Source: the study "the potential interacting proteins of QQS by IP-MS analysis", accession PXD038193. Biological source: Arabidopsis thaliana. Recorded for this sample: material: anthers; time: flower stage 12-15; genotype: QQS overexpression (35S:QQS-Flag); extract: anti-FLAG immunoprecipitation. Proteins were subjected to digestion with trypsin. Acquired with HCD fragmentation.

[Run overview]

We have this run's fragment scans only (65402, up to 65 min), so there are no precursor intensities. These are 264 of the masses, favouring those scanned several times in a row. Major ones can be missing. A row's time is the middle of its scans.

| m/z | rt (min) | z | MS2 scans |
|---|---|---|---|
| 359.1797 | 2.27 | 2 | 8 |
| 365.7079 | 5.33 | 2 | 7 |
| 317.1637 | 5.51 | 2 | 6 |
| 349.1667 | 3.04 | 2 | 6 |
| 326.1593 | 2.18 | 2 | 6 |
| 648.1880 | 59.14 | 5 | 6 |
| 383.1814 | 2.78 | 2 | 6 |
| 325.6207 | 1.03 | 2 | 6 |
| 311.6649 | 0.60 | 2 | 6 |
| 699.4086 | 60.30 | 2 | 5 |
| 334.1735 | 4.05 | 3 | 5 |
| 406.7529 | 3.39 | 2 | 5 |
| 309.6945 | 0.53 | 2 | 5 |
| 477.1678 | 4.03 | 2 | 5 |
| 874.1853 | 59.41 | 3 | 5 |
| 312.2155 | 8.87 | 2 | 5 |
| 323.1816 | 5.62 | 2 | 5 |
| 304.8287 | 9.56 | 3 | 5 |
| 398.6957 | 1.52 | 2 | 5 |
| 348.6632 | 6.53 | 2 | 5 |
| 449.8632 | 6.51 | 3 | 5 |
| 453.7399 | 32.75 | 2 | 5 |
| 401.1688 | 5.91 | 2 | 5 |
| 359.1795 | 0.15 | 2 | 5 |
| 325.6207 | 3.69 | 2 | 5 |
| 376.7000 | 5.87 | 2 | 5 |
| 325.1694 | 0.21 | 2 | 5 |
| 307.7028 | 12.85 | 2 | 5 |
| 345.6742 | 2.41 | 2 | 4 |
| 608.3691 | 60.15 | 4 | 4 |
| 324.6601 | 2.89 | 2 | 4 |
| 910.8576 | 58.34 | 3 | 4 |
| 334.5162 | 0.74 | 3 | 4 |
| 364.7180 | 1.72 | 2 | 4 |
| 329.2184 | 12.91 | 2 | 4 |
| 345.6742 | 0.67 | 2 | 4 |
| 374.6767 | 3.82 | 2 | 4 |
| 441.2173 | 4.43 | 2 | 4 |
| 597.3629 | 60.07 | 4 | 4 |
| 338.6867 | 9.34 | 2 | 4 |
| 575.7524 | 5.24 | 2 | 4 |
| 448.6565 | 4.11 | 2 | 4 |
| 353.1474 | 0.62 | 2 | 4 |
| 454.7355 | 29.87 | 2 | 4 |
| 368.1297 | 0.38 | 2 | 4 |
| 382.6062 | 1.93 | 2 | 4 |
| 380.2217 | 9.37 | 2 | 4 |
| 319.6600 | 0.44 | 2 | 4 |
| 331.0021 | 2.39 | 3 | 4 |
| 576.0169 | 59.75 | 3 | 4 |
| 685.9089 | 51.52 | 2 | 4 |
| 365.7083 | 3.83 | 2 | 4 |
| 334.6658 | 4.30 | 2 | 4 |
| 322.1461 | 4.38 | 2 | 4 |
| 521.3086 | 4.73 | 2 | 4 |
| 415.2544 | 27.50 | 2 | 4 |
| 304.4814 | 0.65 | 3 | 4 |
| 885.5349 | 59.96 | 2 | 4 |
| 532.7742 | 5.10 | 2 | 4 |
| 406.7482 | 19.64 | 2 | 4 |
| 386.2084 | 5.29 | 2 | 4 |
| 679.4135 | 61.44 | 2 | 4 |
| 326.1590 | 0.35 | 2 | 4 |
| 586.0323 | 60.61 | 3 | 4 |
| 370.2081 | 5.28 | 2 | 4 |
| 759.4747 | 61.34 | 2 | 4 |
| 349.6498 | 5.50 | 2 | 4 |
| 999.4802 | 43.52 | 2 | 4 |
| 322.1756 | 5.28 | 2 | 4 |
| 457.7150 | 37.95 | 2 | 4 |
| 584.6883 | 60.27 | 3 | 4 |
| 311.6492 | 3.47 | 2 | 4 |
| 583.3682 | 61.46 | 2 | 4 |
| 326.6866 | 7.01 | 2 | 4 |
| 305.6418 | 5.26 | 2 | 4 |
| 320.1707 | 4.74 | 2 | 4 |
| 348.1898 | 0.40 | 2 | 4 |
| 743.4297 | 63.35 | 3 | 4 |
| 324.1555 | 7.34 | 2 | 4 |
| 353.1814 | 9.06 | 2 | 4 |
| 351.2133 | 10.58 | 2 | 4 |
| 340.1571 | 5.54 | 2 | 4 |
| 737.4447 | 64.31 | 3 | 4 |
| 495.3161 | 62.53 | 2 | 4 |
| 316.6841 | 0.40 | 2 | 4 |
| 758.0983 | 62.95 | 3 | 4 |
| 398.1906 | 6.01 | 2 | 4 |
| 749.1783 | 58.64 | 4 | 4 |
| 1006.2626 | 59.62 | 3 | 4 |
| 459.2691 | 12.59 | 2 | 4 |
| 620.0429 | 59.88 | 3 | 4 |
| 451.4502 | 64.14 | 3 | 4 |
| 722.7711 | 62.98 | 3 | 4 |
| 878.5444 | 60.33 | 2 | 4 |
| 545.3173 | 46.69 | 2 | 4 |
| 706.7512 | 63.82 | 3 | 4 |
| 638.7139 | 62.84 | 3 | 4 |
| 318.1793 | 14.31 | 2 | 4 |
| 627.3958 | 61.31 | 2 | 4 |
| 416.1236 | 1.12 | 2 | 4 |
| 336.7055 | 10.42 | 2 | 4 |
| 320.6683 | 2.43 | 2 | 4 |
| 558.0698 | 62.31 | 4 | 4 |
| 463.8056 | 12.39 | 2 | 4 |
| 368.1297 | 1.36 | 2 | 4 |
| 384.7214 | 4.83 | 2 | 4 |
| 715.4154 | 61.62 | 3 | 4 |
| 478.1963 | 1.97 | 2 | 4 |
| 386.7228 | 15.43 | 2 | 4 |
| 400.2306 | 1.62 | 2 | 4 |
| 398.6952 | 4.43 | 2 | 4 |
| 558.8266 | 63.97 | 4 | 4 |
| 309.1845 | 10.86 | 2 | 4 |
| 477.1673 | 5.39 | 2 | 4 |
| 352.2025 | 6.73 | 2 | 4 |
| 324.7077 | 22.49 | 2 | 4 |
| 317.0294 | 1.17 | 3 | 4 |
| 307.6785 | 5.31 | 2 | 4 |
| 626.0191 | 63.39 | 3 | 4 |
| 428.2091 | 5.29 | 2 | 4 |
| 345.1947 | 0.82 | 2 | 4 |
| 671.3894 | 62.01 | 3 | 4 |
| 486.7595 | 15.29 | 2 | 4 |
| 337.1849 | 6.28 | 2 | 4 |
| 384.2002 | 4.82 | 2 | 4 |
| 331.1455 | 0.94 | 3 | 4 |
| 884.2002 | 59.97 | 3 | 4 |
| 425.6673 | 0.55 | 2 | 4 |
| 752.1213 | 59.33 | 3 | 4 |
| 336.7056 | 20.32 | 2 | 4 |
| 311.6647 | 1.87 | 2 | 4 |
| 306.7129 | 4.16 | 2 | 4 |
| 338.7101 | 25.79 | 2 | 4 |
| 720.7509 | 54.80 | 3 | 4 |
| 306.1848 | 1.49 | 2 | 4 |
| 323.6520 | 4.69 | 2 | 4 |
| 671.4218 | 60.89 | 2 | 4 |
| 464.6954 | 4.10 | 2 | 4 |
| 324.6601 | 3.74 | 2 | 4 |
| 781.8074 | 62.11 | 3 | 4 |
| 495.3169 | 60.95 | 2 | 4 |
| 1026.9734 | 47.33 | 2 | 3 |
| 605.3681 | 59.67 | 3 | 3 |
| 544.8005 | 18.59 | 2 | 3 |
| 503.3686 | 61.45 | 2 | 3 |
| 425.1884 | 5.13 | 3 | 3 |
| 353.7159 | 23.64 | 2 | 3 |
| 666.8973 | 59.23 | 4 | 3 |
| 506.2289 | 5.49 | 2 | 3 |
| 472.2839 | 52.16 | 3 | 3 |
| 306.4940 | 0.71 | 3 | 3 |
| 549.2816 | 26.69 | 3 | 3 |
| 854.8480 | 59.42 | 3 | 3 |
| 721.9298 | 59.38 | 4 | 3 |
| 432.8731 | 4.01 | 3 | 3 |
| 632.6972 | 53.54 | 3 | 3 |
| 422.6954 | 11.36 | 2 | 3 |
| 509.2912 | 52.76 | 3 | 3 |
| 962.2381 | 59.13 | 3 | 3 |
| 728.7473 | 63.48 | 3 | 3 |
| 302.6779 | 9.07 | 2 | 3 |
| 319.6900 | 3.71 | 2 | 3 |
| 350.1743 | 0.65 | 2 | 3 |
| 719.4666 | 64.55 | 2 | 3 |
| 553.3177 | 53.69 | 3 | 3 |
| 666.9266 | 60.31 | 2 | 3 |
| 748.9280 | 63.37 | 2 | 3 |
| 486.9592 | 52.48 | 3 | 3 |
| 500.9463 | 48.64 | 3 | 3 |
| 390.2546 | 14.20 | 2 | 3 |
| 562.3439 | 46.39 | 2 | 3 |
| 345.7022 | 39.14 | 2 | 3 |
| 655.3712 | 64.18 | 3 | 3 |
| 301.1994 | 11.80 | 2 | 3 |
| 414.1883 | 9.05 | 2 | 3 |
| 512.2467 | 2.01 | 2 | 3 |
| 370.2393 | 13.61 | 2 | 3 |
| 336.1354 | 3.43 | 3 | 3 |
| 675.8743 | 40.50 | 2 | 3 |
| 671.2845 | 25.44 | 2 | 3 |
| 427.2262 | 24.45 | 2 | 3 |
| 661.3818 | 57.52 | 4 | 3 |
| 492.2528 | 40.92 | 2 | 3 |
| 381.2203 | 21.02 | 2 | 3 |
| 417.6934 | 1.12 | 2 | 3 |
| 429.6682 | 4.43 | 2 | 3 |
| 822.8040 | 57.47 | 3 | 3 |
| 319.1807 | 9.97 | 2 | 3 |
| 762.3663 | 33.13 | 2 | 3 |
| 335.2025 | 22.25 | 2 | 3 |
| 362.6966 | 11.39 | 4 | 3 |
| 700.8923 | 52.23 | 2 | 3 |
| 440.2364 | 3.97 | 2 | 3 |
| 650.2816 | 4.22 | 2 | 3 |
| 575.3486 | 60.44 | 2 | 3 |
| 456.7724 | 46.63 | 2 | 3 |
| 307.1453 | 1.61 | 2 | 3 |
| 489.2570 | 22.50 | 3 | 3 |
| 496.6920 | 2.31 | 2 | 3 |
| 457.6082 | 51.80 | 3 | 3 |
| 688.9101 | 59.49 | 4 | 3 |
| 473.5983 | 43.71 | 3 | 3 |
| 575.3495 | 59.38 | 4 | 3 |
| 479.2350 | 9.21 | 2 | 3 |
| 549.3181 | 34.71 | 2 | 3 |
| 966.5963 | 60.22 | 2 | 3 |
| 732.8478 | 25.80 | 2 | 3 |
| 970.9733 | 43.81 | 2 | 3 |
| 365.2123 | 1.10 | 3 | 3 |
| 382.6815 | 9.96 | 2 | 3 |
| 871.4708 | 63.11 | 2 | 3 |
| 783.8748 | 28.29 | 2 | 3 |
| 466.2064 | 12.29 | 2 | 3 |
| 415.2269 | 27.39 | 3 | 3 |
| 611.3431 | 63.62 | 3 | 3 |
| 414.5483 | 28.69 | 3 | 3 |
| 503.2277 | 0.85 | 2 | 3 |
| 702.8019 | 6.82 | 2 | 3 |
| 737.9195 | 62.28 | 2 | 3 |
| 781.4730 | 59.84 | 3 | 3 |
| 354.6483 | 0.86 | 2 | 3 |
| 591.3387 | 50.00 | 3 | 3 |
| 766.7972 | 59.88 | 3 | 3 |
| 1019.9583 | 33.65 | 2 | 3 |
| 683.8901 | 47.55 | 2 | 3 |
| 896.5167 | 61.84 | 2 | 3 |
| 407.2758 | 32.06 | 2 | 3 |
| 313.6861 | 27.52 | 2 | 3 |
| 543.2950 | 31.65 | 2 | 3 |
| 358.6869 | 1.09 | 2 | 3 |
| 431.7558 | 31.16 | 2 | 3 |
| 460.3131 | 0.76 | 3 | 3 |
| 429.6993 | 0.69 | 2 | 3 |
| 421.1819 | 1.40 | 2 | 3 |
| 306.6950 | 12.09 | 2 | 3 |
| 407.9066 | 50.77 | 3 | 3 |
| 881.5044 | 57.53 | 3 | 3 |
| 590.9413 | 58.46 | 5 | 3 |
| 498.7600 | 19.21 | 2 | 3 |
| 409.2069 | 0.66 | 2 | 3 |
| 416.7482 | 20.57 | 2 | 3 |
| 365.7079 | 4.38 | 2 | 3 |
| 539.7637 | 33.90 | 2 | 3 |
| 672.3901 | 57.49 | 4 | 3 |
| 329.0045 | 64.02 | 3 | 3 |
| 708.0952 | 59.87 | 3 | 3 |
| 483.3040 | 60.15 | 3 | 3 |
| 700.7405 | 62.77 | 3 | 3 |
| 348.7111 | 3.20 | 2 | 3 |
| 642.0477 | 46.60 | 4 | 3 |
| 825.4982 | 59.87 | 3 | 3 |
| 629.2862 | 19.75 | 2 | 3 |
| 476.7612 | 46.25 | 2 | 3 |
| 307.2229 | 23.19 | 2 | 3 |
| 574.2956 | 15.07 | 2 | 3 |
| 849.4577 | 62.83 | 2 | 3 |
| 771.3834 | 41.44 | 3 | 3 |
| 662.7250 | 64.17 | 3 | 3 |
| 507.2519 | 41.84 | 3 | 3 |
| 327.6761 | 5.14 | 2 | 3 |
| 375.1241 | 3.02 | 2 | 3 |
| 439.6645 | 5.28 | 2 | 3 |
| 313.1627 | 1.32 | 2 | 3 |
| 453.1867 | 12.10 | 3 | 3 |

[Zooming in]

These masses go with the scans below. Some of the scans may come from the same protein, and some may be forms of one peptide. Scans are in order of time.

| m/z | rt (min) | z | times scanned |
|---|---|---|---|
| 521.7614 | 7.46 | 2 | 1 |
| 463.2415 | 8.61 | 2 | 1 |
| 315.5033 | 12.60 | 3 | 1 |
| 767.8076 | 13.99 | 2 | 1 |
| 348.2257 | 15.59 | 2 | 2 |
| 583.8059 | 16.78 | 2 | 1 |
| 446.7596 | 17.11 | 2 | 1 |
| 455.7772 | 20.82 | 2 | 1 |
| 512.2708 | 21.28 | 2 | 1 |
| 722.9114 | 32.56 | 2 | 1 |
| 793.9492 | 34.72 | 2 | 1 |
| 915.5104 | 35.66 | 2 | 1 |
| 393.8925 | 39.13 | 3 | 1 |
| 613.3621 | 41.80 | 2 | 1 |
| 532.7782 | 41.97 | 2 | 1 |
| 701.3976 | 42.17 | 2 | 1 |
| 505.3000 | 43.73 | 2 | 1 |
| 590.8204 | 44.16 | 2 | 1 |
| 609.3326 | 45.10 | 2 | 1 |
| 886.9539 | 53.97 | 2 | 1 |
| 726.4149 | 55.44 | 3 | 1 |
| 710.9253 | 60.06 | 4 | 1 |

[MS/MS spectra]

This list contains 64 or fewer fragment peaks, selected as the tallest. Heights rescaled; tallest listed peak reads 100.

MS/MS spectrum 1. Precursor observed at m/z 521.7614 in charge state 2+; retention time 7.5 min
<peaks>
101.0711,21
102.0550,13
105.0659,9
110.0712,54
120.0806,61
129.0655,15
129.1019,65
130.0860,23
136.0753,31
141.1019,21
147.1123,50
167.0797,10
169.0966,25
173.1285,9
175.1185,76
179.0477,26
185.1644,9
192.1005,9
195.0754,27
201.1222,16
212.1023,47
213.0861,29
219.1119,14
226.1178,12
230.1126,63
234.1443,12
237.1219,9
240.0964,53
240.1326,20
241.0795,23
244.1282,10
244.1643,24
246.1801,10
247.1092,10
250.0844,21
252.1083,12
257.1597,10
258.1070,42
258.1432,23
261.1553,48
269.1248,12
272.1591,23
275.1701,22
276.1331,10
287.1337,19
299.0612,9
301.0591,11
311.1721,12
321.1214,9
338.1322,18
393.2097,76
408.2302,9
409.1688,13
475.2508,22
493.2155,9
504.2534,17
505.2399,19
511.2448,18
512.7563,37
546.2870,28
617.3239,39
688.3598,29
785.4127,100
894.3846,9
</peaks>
Fragment assignments: y8 (785.4127), y8²⁺ (393.2097), y1-H2O (129.1019), a2 (230.1126), b2-H2O (240.0964), y1 (147.1123), b2 (258.1070), y6 (617.3239), precursor-H2O²⁺ (512.7563), y7 (688.3598), y5 (546.2870), internal PA (169.0966), y1-NH3 (130.0860), b2-NH3 (241.0795), y2-NH3 (258.1432), y4 (475.2508), y2 (275.1701), internal PA-CO (141.1019), a1 (101.0711), internal PAA (240.1326), b3-NH3 (338.1322), b4-NH3 (409.1688), E immonium (102.0550), internal PAAA (311.1721), y2-H2O (257.1597)
Match: QEPAAAAEQK, probability 99%
Protein: CRAL-TRIO domain-containing protein (At1g01630, A0A178W2W3)

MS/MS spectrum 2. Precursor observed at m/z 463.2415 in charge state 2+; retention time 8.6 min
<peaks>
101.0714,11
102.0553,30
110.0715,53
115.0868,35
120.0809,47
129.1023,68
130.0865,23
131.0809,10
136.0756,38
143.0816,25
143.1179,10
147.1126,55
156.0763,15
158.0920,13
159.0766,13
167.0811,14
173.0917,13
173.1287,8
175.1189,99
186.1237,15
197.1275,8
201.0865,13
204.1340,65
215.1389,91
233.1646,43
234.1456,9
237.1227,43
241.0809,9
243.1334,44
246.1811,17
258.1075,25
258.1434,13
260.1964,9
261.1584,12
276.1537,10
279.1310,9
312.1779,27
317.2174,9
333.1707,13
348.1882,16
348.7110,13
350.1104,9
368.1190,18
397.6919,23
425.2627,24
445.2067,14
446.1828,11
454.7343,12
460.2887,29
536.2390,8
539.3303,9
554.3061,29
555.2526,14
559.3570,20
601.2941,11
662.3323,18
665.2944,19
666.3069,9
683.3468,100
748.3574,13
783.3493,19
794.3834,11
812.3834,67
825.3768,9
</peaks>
Fragment assignments: y5 (683.3468), y1 (175.1189), a2 (215.1389), y6 (812.3834), H immonium (110.0715), b2 (243.1334), E immonium (102.0553), y4 (554.3061), y2 (312.1779), y3 (425.2627), y6-H2O²⁺ (397.6919), y1-NH3 (158.0920), y5-H2O²⁺ (333.1707), y6-H2O (794.3834)
Match: LEEEIHR, probability 99%
Protein: Costars family protein At4g33640 (At4g33640, Q8LBN7)

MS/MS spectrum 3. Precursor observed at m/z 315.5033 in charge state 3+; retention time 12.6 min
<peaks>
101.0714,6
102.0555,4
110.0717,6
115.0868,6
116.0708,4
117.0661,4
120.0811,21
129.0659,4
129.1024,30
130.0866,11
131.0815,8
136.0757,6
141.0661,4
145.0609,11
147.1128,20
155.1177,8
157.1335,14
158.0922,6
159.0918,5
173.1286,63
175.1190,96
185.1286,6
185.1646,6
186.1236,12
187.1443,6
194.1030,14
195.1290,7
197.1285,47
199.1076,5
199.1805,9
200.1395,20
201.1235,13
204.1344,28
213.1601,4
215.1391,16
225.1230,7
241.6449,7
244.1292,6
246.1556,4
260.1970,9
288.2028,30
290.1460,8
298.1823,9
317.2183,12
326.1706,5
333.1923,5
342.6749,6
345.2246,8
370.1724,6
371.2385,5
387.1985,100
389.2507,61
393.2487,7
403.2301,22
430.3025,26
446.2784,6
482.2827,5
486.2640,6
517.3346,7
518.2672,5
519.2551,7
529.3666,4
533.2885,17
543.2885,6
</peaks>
Fragment assignments: y1 (175.1190), F immonium (120.0811), y3 (345.2246), y4²⁺ (241.6449), y1-NH3 (158.0922), H immonium (110.0717), y6²⁺ (342.6749), y4 (482.2827), y2 (246.1556)
Match: LFSDHVAR, probability 90%; else LSFDHVAR, probability 10%
The evidence is split between these peptides.
Protein: Exportin-4 (At3g04490, A0A1I9LPW2)

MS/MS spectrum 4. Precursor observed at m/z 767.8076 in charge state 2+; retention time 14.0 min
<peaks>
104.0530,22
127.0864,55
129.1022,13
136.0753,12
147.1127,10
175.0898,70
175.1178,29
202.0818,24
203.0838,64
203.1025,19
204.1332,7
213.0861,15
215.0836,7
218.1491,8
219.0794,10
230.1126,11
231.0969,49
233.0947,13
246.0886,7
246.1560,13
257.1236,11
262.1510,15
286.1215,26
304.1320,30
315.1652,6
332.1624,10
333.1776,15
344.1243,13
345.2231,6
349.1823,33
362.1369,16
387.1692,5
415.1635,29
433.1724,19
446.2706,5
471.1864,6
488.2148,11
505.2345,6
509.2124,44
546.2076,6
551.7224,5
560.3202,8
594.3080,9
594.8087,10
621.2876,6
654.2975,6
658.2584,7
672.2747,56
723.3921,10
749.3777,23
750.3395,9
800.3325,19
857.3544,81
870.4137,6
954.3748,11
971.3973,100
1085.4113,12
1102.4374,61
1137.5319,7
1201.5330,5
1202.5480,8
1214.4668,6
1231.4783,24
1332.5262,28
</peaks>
Fragment assignments: y8 (971.3973), y7 (857.3544), a2 (175.0898), b2 (203.0838), y9 (1102.4374), y5 (672.2747), internal TE (231.0969), y4 (509.2124), y3 (349.1823), b3 (304.1320), y1 (175.1178), b4-H2O (415.1635), y11 (1332.5262), b3-H2O (286.1215), y10 (1231.4783), M immonium (104.0530), b4 (433.1724), y6 (800.3325), internal TE-CO (203.1025), internal MTE (362.1369), internal TE-H2O (213.0861), y2 (262.1510), internal MTE-H2O (344.1243), internal MT (233.0947), Y immonium (136.0753), y9-NH3 (1085.4113), y8-NH3 (954.3748), internal MN (246.0886), internal MT-H2O (215.0836), y11-NH3²⁺ (658.2584), b5-H2O (546.2076), y9²⁺ (551.7224)
Match: AMTEMNGQYC(cam)SSR, probability 99%
Protein: Polyadenylate-binding protein RBP45C (RBP45C, Q93W34)

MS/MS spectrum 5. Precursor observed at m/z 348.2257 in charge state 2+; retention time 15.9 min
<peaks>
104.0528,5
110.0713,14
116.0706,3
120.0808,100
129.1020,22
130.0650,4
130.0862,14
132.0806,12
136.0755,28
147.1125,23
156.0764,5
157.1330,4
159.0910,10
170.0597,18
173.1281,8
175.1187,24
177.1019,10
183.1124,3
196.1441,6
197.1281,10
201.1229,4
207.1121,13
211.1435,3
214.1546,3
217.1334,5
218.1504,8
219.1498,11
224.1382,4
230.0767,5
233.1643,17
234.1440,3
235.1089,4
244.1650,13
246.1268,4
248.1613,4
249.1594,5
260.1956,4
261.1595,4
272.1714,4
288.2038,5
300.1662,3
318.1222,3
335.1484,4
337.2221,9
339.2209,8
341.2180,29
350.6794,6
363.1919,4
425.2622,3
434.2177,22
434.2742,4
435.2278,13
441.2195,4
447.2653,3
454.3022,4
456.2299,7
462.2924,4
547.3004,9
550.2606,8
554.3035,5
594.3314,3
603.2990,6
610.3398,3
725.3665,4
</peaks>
Fragment assignments: nothing assigned
Match: not identified

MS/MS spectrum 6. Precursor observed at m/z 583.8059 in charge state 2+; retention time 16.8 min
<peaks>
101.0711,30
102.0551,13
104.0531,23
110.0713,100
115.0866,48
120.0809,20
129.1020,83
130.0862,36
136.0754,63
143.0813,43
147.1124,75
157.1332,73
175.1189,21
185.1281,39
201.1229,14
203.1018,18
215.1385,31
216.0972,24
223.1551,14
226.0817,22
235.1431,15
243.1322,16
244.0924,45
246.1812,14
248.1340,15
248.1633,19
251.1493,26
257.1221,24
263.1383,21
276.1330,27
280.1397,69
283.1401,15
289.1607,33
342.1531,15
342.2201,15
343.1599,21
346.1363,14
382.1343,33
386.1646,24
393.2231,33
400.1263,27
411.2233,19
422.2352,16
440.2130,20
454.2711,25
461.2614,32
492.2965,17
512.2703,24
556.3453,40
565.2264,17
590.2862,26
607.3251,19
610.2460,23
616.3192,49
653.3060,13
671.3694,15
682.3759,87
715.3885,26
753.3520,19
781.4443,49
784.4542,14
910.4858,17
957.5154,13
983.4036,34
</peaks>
Fragment assignments: y6 (682.3759), y1-H2O (129.1020), y1 (147.1124), Y immonium (136.0754), y7 (781.4443), a2 (115.0866), b2 (143.0813), y1-NH3 (130.0862), b3 (257.1221), b4 (386.1646), y4 (512.2703), internal NEV (343.1599), y2 (248.1633), y3 (411.2233), y8 (910.4858), E immonium (102.0551)
Match: AANEVVATYTK, probability 99%
Protein: E3 ubiquitin-protein ligase listerin (At5g58410, Q9FGI1)

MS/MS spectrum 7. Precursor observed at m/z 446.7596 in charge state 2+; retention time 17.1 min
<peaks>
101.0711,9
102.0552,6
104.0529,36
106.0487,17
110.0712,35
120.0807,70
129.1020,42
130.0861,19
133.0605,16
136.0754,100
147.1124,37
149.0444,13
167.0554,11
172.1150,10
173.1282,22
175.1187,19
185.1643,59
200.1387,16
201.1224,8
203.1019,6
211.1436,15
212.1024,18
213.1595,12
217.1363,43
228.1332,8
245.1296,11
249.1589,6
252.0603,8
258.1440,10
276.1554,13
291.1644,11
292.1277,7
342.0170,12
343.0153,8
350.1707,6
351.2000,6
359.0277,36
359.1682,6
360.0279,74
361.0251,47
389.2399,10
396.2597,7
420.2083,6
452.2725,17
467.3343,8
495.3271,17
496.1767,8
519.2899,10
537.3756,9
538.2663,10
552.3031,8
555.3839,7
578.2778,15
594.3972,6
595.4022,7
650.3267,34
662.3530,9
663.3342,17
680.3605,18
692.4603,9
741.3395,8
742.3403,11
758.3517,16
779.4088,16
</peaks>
Fragment assignments: Y immonium (136.0754), a2 (185.1643), y1-H2O (129.1020), y1 (147.1124), y1-NH3 (130.0861), y5 (680.3605), y5-NH3 (663.3342), y2 (276.1554), b2 (213.1595), y2-H2O (258.1440), y3 (389.2399), Q immonium (101.0711), y5-H2O (662.3530), y4 (552.3031), E immonium (102.0552)
Match: LVQYIEK, probability 90%
Protein: E3 ubiquitin-protein ligase listerin (At5g58410, Q9FGI1)
Likely also present: KGPLVVYGTEGSK/3 at m/z 445.58, with y3 (291.1644), b4 (396.2597), y4 (420.2083), b5 (495.3271), y6 (578.2778), b6 (594.3972), y7 (741.3395)

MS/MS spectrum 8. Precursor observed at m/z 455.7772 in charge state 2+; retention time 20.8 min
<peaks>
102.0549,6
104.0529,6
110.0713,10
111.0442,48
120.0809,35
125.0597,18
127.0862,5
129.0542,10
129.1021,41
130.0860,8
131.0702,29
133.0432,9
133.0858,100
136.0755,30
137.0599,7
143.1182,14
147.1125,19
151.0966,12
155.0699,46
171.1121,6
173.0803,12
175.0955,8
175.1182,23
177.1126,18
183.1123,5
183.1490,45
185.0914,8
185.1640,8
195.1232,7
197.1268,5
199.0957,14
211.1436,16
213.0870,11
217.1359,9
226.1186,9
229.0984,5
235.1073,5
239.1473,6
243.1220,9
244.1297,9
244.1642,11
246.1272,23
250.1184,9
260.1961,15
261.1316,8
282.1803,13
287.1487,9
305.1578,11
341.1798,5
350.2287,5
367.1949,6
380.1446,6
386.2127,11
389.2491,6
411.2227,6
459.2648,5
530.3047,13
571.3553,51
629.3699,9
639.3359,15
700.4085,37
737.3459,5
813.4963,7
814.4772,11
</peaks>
Fragment assignments: a2 (183.1490), y7 (700.4085), y1 (175.1182), b2 (211.1436), b3 (282.1803), y5 (530.3047), y6 (629.3699), y8 (813.4963), y4 (459.2648)
Match: PIAVAIGNR, probability 99%
Protein: CRAL-TRIO domain-containing protein (At1g01630, A0A178W2W3)

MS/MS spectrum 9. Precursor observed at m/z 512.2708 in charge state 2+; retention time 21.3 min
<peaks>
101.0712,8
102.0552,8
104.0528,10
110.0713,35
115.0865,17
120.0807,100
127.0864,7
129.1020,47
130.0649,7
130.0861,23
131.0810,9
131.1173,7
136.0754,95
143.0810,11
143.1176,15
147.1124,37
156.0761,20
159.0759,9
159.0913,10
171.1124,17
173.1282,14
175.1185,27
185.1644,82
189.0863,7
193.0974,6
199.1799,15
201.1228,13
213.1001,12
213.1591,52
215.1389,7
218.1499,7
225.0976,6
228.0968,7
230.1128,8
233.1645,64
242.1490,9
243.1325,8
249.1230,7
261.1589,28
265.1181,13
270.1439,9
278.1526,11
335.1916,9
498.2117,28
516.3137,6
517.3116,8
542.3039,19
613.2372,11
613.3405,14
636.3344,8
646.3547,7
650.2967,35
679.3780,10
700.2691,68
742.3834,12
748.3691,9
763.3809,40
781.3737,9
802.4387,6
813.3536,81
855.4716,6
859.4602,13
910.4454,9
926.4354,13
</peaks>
Fragment assignments: F immonium (120.0807), a2 (233.1645), y1-H2O (129.1020), y7 (763.3809), y1 (147.1124), y6 (650.2967), b2 (261.1589), y1-NH3 (130.0861), y8 (910.4454), y3 (335.1916), E immonium (102.0552)
Match: LFIGEETSK, probability 99%
Protein: E3 ubiquitin-protein ligase listerin (At5g58410, Q9FGI1)

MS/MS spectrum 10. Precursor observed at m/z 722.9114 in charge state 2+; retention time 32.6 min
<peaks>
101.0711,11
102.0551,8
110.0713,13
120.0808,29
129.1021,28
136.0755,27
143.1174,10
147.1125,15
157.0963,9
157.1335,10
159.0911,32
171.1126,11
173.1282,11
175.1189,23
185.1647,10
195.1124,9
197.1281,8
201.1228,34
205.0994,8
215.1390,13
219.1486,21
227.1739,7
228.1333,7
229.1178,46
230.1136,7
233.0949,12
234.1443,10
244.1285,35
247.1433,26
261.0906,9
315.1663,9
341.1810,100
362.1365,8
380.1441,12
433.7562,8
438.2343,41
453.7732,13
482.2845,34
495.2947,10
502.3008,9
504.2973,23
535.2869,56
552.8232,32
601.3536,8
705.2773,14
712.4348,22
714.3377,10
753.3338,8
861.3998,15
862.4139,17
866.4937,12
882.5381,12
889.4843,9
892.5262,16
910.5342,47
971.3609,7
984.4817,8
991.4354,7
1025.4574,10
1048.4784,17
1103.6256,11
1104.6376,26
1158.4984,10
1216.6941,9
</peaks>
Fragment assignments: y3 (341.1810), y5 (535.2869), b8 (910.5342), b2 (229.1178), y4 (438.2343), y2 (244.1285), a2 (201.1228), b10²⁺ (552.8232), b10 (1104.6376), b9²⁺ (504.2973), b6 (712.4348), b8-H2O (892.5262), internal IT (215.1390), a8 (882.5381), y10 (1103.6256), Q immonium (101.0711), b9-H2O²⁺ (495.2947), y11 (1216.6941), internal PP (195.1124), y8 (889.4843), internal IT-H2O (197.1281), b11²⁺ (601.3536), E immonium (102.0551)
Match: VEITLRPTPPPPQ, probability 99%
Protein: Costars family protein At4g33640 (At4g33640, Q8LBN7)

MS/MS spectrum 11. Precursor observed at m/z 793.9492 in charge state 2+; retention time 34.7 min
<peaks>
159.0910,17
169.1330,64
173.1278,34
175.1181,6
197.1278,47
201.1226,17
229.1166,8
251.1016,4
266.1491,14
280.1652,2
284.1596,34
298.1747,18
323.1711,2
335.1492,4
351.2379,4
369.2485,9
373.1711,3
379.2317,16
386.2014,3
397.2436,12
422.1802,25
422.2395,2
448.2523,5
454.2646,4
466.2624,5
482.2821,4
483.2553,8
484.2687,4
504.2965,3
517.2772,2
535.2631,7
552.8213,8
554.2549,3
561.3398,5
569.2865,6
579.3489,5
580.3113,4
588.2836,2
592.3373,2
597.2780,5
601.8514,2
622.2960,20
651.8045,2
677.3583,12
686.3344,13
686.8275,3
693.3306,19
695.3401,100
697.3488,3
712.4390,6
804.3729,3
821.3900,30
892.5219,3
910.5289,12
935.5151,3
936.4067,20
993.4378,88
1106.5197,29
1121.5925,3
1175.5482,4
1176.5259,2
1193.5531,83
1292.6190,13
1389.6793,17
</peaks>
Against scan 10, the neutral mass is about 142.08 Da heavier. Recurring here: scan 10's b2, b6, b8, b9²⁺ and b10²⁺. Moved by the same mass: that scan's y2 to 386.2014 (y4 here), y3 to 483.2553 (y5 here), y4 to 580.3113 (y6 here), y5 to 677.3583 (y7 here).
Fragment assignments: a2 (201.1226), y7 (677.3583), b8 (910.5289), b10²⁺ (552.8213), y5 (483.2553), b2 (229.1166), b6 (712.4390), y6 (580.3113), y4 (386.2014), b9²⁺ (504.2965), b8-H2O (892.5219), b11-H2O²⁺ (592.3373)
Match: VEITLRPTPPPPQAA, probability 90%
Protein: Costars family protein At4g33640 (At4g33640, Q8LBN7)

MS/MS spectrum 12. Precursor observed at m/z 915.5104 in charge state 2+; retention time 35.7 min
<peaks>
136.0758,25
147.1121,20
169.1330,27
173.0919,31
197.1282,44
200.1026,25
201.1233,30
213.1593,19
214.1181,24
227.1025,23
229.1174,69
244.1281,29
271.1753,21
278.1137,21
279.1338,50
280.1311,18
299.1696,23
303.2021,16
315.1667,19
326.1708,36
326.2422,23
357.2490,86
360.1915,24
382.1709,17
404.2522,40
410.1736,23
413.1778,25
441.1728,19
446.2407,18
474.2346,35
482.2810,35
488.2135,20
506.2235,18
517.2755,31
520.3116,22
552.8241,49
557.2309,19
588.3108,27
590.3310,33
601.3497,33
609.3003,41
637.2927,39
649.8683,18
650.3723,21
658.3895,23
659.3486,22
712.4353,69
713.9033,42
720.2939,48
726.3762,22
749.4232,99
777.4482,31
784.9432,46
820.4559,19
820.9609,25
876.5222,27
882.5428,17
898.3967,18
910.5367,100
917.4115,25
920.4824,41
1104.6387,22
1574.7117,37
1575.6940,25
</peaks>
Relative to scan 11, this peptide measures about 243.12 Da heavier. The peaks in common include scan 11's b2, b6, b8 and b10²⁺. Shifted by that mass: scan 11's y5 to 726.3762 (y8 here), y7 to 920.4824 (y10 here).
Fragment assignments: b8 (910.5367), b14²⁺ (749.4232), b2 (229.1174), b6 (712.4353), b10²⁺ (552.8241), b15²⁺ (784.9432), b13²⁺ (713.9033), y10 (920.4824), b11²⁺ (601.3497), internal PPPPQ (517.2755), y2-H2O (173.0919), a2 (201.1233), y3-H2O (244.1281), internal PPPPQA (588.3108), b16²⁺ iso1 (820.9609), internal AAA (214.1181), y8 (726.3762), b10 (1104.6387), b12²⁺ iso1 (650.3723), y4-H2O (315.1667), b16²⁺ (820.4559), b12²⁺ (649.8683), a8 (882.5428)
Match: VEITLRPTPPPPQAAAAT, probability 99%
Protein: Costars family protein At4g33640 (At4g33640, Q8LBN7)

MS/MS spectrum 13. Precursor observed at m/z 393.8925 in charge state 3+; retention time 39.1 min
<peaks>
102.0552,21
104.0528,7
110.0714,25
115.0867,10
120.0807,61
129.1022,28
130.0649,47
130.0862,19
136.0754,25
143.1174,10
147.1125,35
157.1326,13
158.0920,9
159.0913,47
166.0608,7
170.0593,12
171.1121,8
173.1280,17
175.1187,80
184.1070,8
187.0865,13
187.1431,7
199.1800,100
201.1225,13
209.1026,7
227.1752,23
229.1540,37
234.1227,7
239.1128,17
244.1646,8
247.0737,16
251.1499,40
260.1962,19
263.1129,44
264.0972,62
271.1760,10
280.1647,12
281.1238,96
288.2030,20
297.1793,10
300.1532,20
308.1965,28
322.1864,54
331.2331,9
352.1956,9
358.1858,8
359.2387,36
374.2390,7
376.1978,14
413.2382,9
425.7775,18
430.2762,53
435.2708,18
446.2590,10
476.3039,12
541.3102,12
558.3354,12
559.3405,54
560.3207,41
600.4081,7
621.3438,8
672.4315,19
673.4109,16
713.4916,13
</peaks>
Fragment assignments: y1 (175.1187), b3 (322.1864), y4 (430.2762), W immonium (159.0913), b2 (251.1499), y3 (359.2387), H immonium (110.0714), E immonium (102.0552), y2 (288.2030), b4 (435.2708), y5²⁺ (280.1647), y5-H2O (541.3102), y2-NH3 (271.1760), y1-NH3 (158.0920), b5 (621.3438)
Match: LHAIWEAALR, probability 99%
Protein: Protein CER1-like 1 (At1g02190, F4HVX7)

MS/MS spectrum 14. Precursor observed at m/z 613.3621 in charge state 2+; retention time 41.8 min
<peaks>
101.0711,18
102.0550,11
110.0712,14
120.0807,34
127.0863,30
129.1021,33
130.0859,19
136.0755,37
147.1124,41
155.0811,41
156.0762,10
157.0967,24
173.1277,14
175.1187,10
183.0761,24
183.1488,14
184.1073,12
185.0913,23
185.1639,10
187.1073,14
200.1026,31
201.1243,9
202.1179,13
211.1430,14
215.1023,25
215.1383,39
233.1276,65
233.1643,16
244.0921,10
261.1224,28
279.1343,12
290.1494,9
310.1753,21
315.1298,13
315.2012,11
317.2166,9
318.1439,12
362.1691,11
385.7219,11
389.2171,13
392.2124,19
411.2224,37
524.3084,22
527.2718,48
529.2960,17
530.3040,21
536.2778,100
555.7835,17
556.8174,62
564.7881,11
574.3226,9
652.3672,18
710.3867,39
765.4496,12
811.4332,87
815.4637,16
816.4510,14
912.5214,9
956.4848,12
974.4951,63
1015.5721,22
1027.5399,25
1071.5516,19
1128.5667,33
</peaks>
Fragment assignments: y11²⁺ (556.8174), y1 (147.1124), y1-H2O (129.1021), y10 (1015.5721), y1-NH3 (130.0859), y8 (815.4637), a2 (183.1488), b2 (211.1430), y3 (317.2166)
Match: IPSINGDIVGLK, probability 90%
Protein: UDP-N-acetylglucosamine diphosphorylase 2 (GLCNAC1PUT2, O64765)
Likely also present: VGPYTWITYK/2 at m/z 614.32, with b2 (157.0967), y2 (310.1753), y3 (411.2224), y4 (524.3084), y5 (710.3867), y6 (811.4332), y7 (974.4951), y8 (1071.5516), y9 (1128.5667)

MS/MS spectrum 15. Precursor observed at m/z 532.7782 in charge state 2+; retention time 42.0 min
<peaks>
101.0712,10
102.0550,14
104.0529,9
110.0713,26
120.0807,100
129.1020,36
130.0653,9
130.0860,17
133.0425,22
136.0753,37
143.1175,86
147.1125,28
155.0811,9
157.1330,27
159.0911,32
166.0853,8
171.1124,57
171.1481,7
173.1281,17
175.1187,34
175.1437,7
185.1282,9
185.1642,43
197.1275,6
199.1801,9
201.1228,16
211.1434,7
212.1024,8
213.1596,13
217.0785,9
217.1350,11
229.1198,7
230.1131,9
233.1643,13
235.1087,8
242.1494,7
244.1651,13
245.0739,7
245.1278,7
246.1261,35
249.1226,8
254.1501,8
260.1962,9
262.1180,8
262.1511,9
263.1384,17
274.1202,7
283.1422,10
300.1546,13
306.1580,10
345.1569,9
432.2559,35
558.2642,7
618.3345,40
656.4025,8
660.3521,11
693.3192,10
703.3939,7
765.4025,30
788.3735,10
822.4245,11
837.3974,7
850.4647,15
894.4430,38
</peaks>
Fragment assignments: F immonium (120.0807), a2 (143.1175), b2 (171.1124), y5 (618.3345), y7 (894.4430), y4 (432.2559), y1 (175.1187), W immonium (159.0911), y6 (765.4025), internal LS-CO (173.1281), internal LS (201.1228), E immonium (102.0550), b3 (300.1546), y2 (262.1511), internal VE (229.1198)
Match: AVEFWGLSR, probability 99%
Protein: E3 ubiquitin-protein ligase listerin (At5g58410, Q9FGI1)

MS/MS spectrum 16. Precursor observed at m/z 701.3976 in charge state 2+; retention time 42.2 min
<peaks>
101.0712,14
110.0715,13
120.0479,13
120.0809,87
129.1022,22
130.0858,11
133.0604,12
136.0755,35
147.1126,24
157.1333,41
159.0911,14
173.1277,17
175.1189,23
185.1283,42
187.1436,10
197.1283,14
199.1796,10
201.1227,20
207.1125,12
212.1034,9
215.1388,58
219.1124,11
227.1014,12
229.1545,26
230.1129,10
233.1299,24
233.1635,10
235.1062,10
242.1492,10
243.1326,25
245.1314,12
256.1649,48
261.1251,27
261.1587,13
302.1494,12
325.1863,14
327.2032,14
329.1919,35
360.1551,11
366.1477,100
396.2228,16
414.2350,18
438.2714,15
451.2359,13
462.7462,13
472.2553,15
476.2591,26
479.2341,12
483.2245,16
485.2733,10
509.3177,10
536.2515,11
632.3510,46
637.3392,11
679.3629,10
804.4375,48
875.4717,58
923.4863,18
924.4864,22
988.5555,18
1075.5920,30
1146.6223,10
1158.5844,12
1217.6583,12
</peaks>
Fragment assignments: F immonium (120.0809), y9 (875.4717), y8 (804.4375), b3 (256.1649), y6 (632.3510), b2 (185.1283), a2 (157.1333), y3 (329.1919), y11 (1075.5920), y4 (476.2591), y1 (175.1189), internal SL (201.1227), b5 (414.2350), y10 (988.5555), internal SL-CO (173.1277), b5-H2O (396.2228), b4 (327.2032), y13 (1217.6583), internal FPG (302.1494), internal AAS (230.1129), y12 (1146.6223), internal AAS-H2O (212.1034)
Match: AIAASLATAGVFPGR, probability 99%
Protein: Histone deacetylase 15 (HDA15, Q8GXJ1)

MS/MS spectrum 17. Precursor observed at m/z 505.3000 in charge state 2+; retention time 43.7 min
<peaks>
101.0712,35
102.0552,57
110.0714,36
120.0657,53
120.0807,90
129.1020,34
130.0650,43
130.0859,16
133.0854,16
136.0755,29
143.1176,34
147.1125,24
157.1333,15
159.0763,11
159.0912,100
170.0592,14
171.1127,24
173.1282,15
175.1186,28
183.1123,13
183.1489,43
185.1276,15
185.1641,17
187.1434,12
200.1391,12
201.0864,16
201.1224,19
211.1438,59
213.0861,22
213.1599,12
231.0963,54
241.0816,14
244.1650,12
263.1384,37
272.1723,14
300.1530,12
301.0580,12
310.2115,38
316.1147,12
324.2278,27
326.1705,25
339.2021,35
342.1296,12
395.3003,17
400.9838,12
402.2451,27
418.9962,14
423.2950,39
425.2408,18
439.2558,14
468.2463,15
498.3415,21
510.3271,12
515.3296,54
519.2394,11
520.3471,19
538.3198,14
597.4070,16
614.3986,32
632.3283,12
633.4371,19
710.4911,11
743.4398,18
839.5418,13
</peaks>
Fragment assignments: b2 (211.1438), y1-H2O (102.0552), y2-H2O (231.0963), y1 (120.0657), a2 (183.1489), b4 (423.2950), internal PLV (310.2115), internal PIQ (339.2021), Q immonium (101.0712), b3 (324.2278), b6 (633.4371), b5 (520.3471), a4 (395.3003), internal PIQE (468.2463)
Match: LPLVPIQET, probability 98%
Protein: CRAL-TRIO domain-containing protein (At1g01630, A0A178W2W3)

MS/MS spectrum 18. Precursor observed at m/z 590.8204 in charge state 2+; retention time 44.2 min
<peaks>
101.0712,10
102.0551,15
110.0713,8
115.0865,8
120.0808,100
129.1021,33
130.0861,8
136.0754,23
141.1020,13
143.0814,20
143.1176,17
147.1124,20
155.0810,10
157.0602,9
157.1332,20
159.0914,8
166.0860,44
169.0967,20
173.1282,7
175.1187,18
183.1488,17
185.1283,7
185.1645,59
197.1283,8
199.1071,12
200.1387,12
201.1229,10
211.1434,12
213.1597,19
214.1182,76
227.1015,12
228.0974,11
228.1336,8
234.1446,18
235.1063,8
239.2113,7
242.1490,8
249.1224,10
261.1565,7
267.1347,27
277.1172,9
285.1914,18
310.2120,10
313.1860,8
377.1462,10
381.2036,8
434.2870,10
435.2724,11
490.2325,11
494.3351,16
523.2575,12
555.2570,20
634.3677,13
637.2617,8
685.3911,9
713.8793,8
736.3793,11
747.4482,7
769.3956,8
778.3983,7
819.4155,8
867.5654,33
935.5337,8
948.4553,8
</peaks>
Fragment assignments: F immonium (120.0808), y1 (175.1187), y5 (634.3677), y3 (435.2724), b3-H2O (228.0974), Q immonium (101.0712), b2-H2O (157.0602), y8 (935.5337), y6 (747.4482)
Match: SSASTLAQFLR, probability 99%
Protein: E3 ubiquitin-protein ligase listerin (At5g58410, Q9FGI1)

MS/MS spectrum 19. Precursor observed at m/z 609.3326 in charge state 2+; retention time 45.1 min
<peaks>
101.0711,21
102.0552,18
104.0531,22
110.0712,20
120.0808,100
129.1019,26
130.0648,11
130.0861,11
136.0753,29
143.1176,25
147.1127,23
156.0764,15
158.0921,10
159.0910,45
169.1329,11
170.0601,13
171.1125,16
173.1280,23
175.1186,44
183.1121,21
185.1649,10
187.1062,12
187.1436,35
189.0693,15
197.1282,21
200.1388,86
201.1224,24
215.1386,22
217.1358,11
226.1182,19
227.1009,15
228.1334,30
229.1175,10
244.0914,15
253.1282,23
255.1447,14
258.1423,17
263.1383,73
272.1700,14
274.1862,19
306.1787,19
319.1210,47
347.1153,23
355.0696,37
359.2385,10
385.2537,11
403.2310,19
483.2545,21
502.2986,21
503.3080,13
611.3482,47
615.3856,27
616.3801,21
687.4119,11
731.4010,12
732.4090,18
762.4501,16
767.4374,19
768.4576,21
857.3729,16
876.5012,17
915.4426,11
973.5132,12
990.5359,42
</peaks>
Fragment assignments: F immonium (120.0808), a2 (200.1388), y1 (175.1186), y8 (990.5359), b2 (228.1334), y5 (615.3856), y4 (502.2986), y2 (274.1862), y3 (403.2310), E immonium (102.0552), y7 (876.5012), y6 (762.4501), y8-NH3 (973.5132), y1-NH3 (158.0921)
Match: NLNNFLVEVR, probability 99%
Protein: Exportin-4 (At3g04490, A0A1I9LPW2)

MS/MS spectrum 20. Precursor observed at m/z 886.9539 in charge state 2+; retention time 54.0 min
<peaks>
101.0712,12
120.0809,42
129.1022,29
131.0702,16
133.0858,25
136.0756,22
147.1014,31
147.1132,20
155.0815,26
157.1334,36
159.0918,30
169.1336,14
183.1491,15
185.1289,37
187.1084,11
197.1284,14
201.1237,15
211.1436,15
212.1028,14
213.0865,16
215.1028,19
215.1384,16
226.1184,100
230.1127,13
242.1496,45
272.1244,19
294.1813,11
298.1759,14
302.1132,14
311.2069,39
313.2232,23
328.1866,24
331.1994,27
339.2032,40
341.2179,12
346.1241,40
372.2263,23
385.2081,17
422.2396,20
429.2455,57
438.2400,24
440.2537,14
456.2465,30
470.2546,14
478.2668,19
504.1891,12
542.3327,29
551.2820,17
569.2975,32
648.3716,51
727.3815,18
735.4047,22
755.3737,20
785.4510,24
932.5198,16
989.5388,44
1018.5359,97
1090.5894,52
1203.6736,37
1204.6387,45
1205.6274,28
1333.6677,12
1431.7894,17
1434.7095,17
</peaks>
Fragment assignments: b3 (226.1184), y9 (1018.5359), y6 (648.3716), internal GAL (242.1496), F immonium (120.0809), b4 (339.2032), a4 (311.2069), b6 (569.2975), W immonium (159.0918), y1-H2O (129.1022), b2 (155.0815), y4 (438.2400), y7 (735.4047), b5-H2O (422.2396), b7 (755.3737), y1 (147.1132), a7 (727.3815), y12 (1434.7095), b6-H2O (551.2820), b5 (440.2537), internal SPL (298.1759), y11 (1333.6677), y2 (294.1813)
Match: PGALTEWPWSPLGSFK, probability 99%
Protein: Protein CER1-like 1 (At1g02190, F4HVX7)

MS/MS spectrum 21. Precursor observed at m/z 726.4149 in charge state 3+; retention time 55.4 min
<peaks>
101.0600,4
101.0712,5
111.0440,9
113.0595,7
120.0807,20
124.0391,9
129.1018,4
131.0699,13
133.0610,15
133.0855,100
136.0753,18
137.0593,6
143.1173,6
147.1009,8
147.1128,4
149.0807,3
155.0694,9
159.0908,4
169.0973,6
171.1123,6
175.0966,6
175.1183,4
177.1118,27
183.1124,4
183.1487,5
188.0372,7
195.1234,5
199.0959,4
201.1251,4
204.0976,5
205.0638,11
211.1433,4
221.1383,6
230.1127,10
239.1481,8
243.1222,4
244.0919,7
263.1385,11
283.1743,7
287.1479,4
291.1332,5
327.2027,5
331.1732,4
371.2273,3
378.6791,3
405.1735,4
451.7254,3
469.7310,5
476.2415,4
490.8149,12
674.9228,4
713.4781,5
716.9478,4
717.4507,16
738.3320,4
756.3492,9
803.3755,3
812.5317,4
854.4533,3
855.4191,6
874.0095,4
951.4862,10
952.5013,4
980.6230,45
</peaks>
Fragment assignments: y9 (980.6230), y9²⁺ (490.8149), b8 (756.3492), b2 (244.0919), b9 (855.4191), a1 (101.0712), y7 (812.5317), y1 (175.1183)
Match: QDPGASTVVTQLPAVQILLAR, probability 90%
Protein: E3 ubiquitin-protein ligase listerin (At5g58410, Q9FGI1)

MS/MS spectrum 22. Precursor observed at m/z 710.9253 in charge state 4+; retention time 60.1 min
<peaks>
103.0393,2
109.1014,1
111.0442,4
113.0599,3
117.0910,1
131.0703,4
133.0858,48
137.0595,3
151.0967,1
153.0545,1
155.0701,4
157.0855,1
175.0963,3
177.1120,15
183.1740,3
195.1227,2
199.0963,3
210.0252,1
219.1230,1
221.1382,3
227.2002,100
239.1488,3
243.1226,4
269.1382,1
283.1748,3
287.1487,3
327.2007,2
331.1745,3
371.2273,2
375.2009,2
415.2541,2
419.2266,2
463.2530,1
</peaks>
Fragment assignments: nothing assigned
Match: unknown

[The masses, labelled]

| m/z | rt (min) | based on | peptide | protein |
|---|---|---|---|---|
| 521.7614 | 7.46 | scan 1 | QEPAAAAEQK | CRAL-TRIO domain-containing protein (A0A178W2W3) |
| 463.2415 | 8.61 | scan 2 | LEEEIHR | At4g33640 |
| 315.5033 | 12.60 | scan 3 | LFSDHVAR | Exportin-4 (A0A1I9LPW2) |
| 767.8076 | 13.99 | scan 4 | AMTEMNGQYC(cam)SSR | RBP45C |
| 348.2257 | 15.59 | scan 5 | not assigned | - |
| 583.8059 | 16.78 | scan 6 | AANEVVATYTK | At5g58410 |
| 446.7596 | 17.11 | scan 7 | LVQYIEK | At5g58410 |
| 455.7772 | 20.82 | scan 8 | PIAVAIGNR | CRAL-TRIO domain-containing protein (A0A178W2W3) |
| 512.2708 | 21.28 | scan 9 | LFIGEETSK | At5g58410 |
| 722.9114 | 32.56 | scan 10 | VEITLRPTPPPPQ | At4g33640 |
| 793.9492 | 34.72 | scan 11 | VEITLRPTPPPPQAA | At4g33640 |
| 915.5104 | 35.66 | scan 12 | VEITLRPTPPPPQAAAAT | At4g33640 |
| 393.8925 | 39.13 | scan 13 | LHAIWEAALR | At1g02190 |
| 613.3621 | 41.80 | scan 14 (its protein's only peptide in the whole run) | IPSINGDIVGLK | GLCNAC1PUT2 (rests on one peptide) |
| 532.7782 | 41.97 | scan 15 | AVEFWGLSR | At5g58410 |
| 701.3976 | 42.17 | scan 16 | AIAASLATAGVFPGR | HDA15 |
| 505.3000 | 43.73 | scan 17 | LPLVPIQET | CRAL-TRIO domain-containing protein (A0A178W2W3) |
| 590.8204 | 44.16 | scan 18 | SSASTLAQFLR | At5g58410 |
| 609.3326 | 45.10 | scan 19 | NLNNFLVEVR | Exportin-4 (A0A1I9LPW2) |
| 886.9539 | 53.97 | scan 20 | PGALTEWPWSPLGSFK | At1g02190 |
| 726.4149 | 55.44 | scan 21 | QDPGASTVVTQLPAVQILLAR | At5g58410 |
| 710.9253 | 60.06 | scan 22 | not assigned | - |

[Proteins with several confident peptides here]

- Scans 1, 8 and 17: 3 peptides of CRAL-TRIO domain-containing protein (At1g01630, A0A178W2W3). These scans cover residues 8-17, 112-120 and 247-255 of its 255 residues.
- Scans 2, 10, 11 and 12: 4 peptides of Costars family protein At4g33640 (At4g33640, Q8LBN7). These scans cover residues 10-16 and 74-91 of its 95 residues.
- Scans 3 and 19: 2 peptides of Exportin-4 (At3g04490, A0A1I9LPW2). These scans cover residues 626-633 and 1241-1250 of its 1256 residues.
- Scans 6, 7, 9, 15, 18 and 21: 6 peptides of E3 ubiquitin-protein ligase listerin (At5g58410, Q9FGI1). These scans cover residues 922-932, 1155-1163, 1267-1287, 1467-1475, 1595-1601 and 1739-1749 of its 1873 residues.
- Scans 13 and 20: 2 peptides of Protein CER1-like 1 (At1g02190, F4HVX7). These scans cover residues 5-20 and 607-616 of its 627 residues.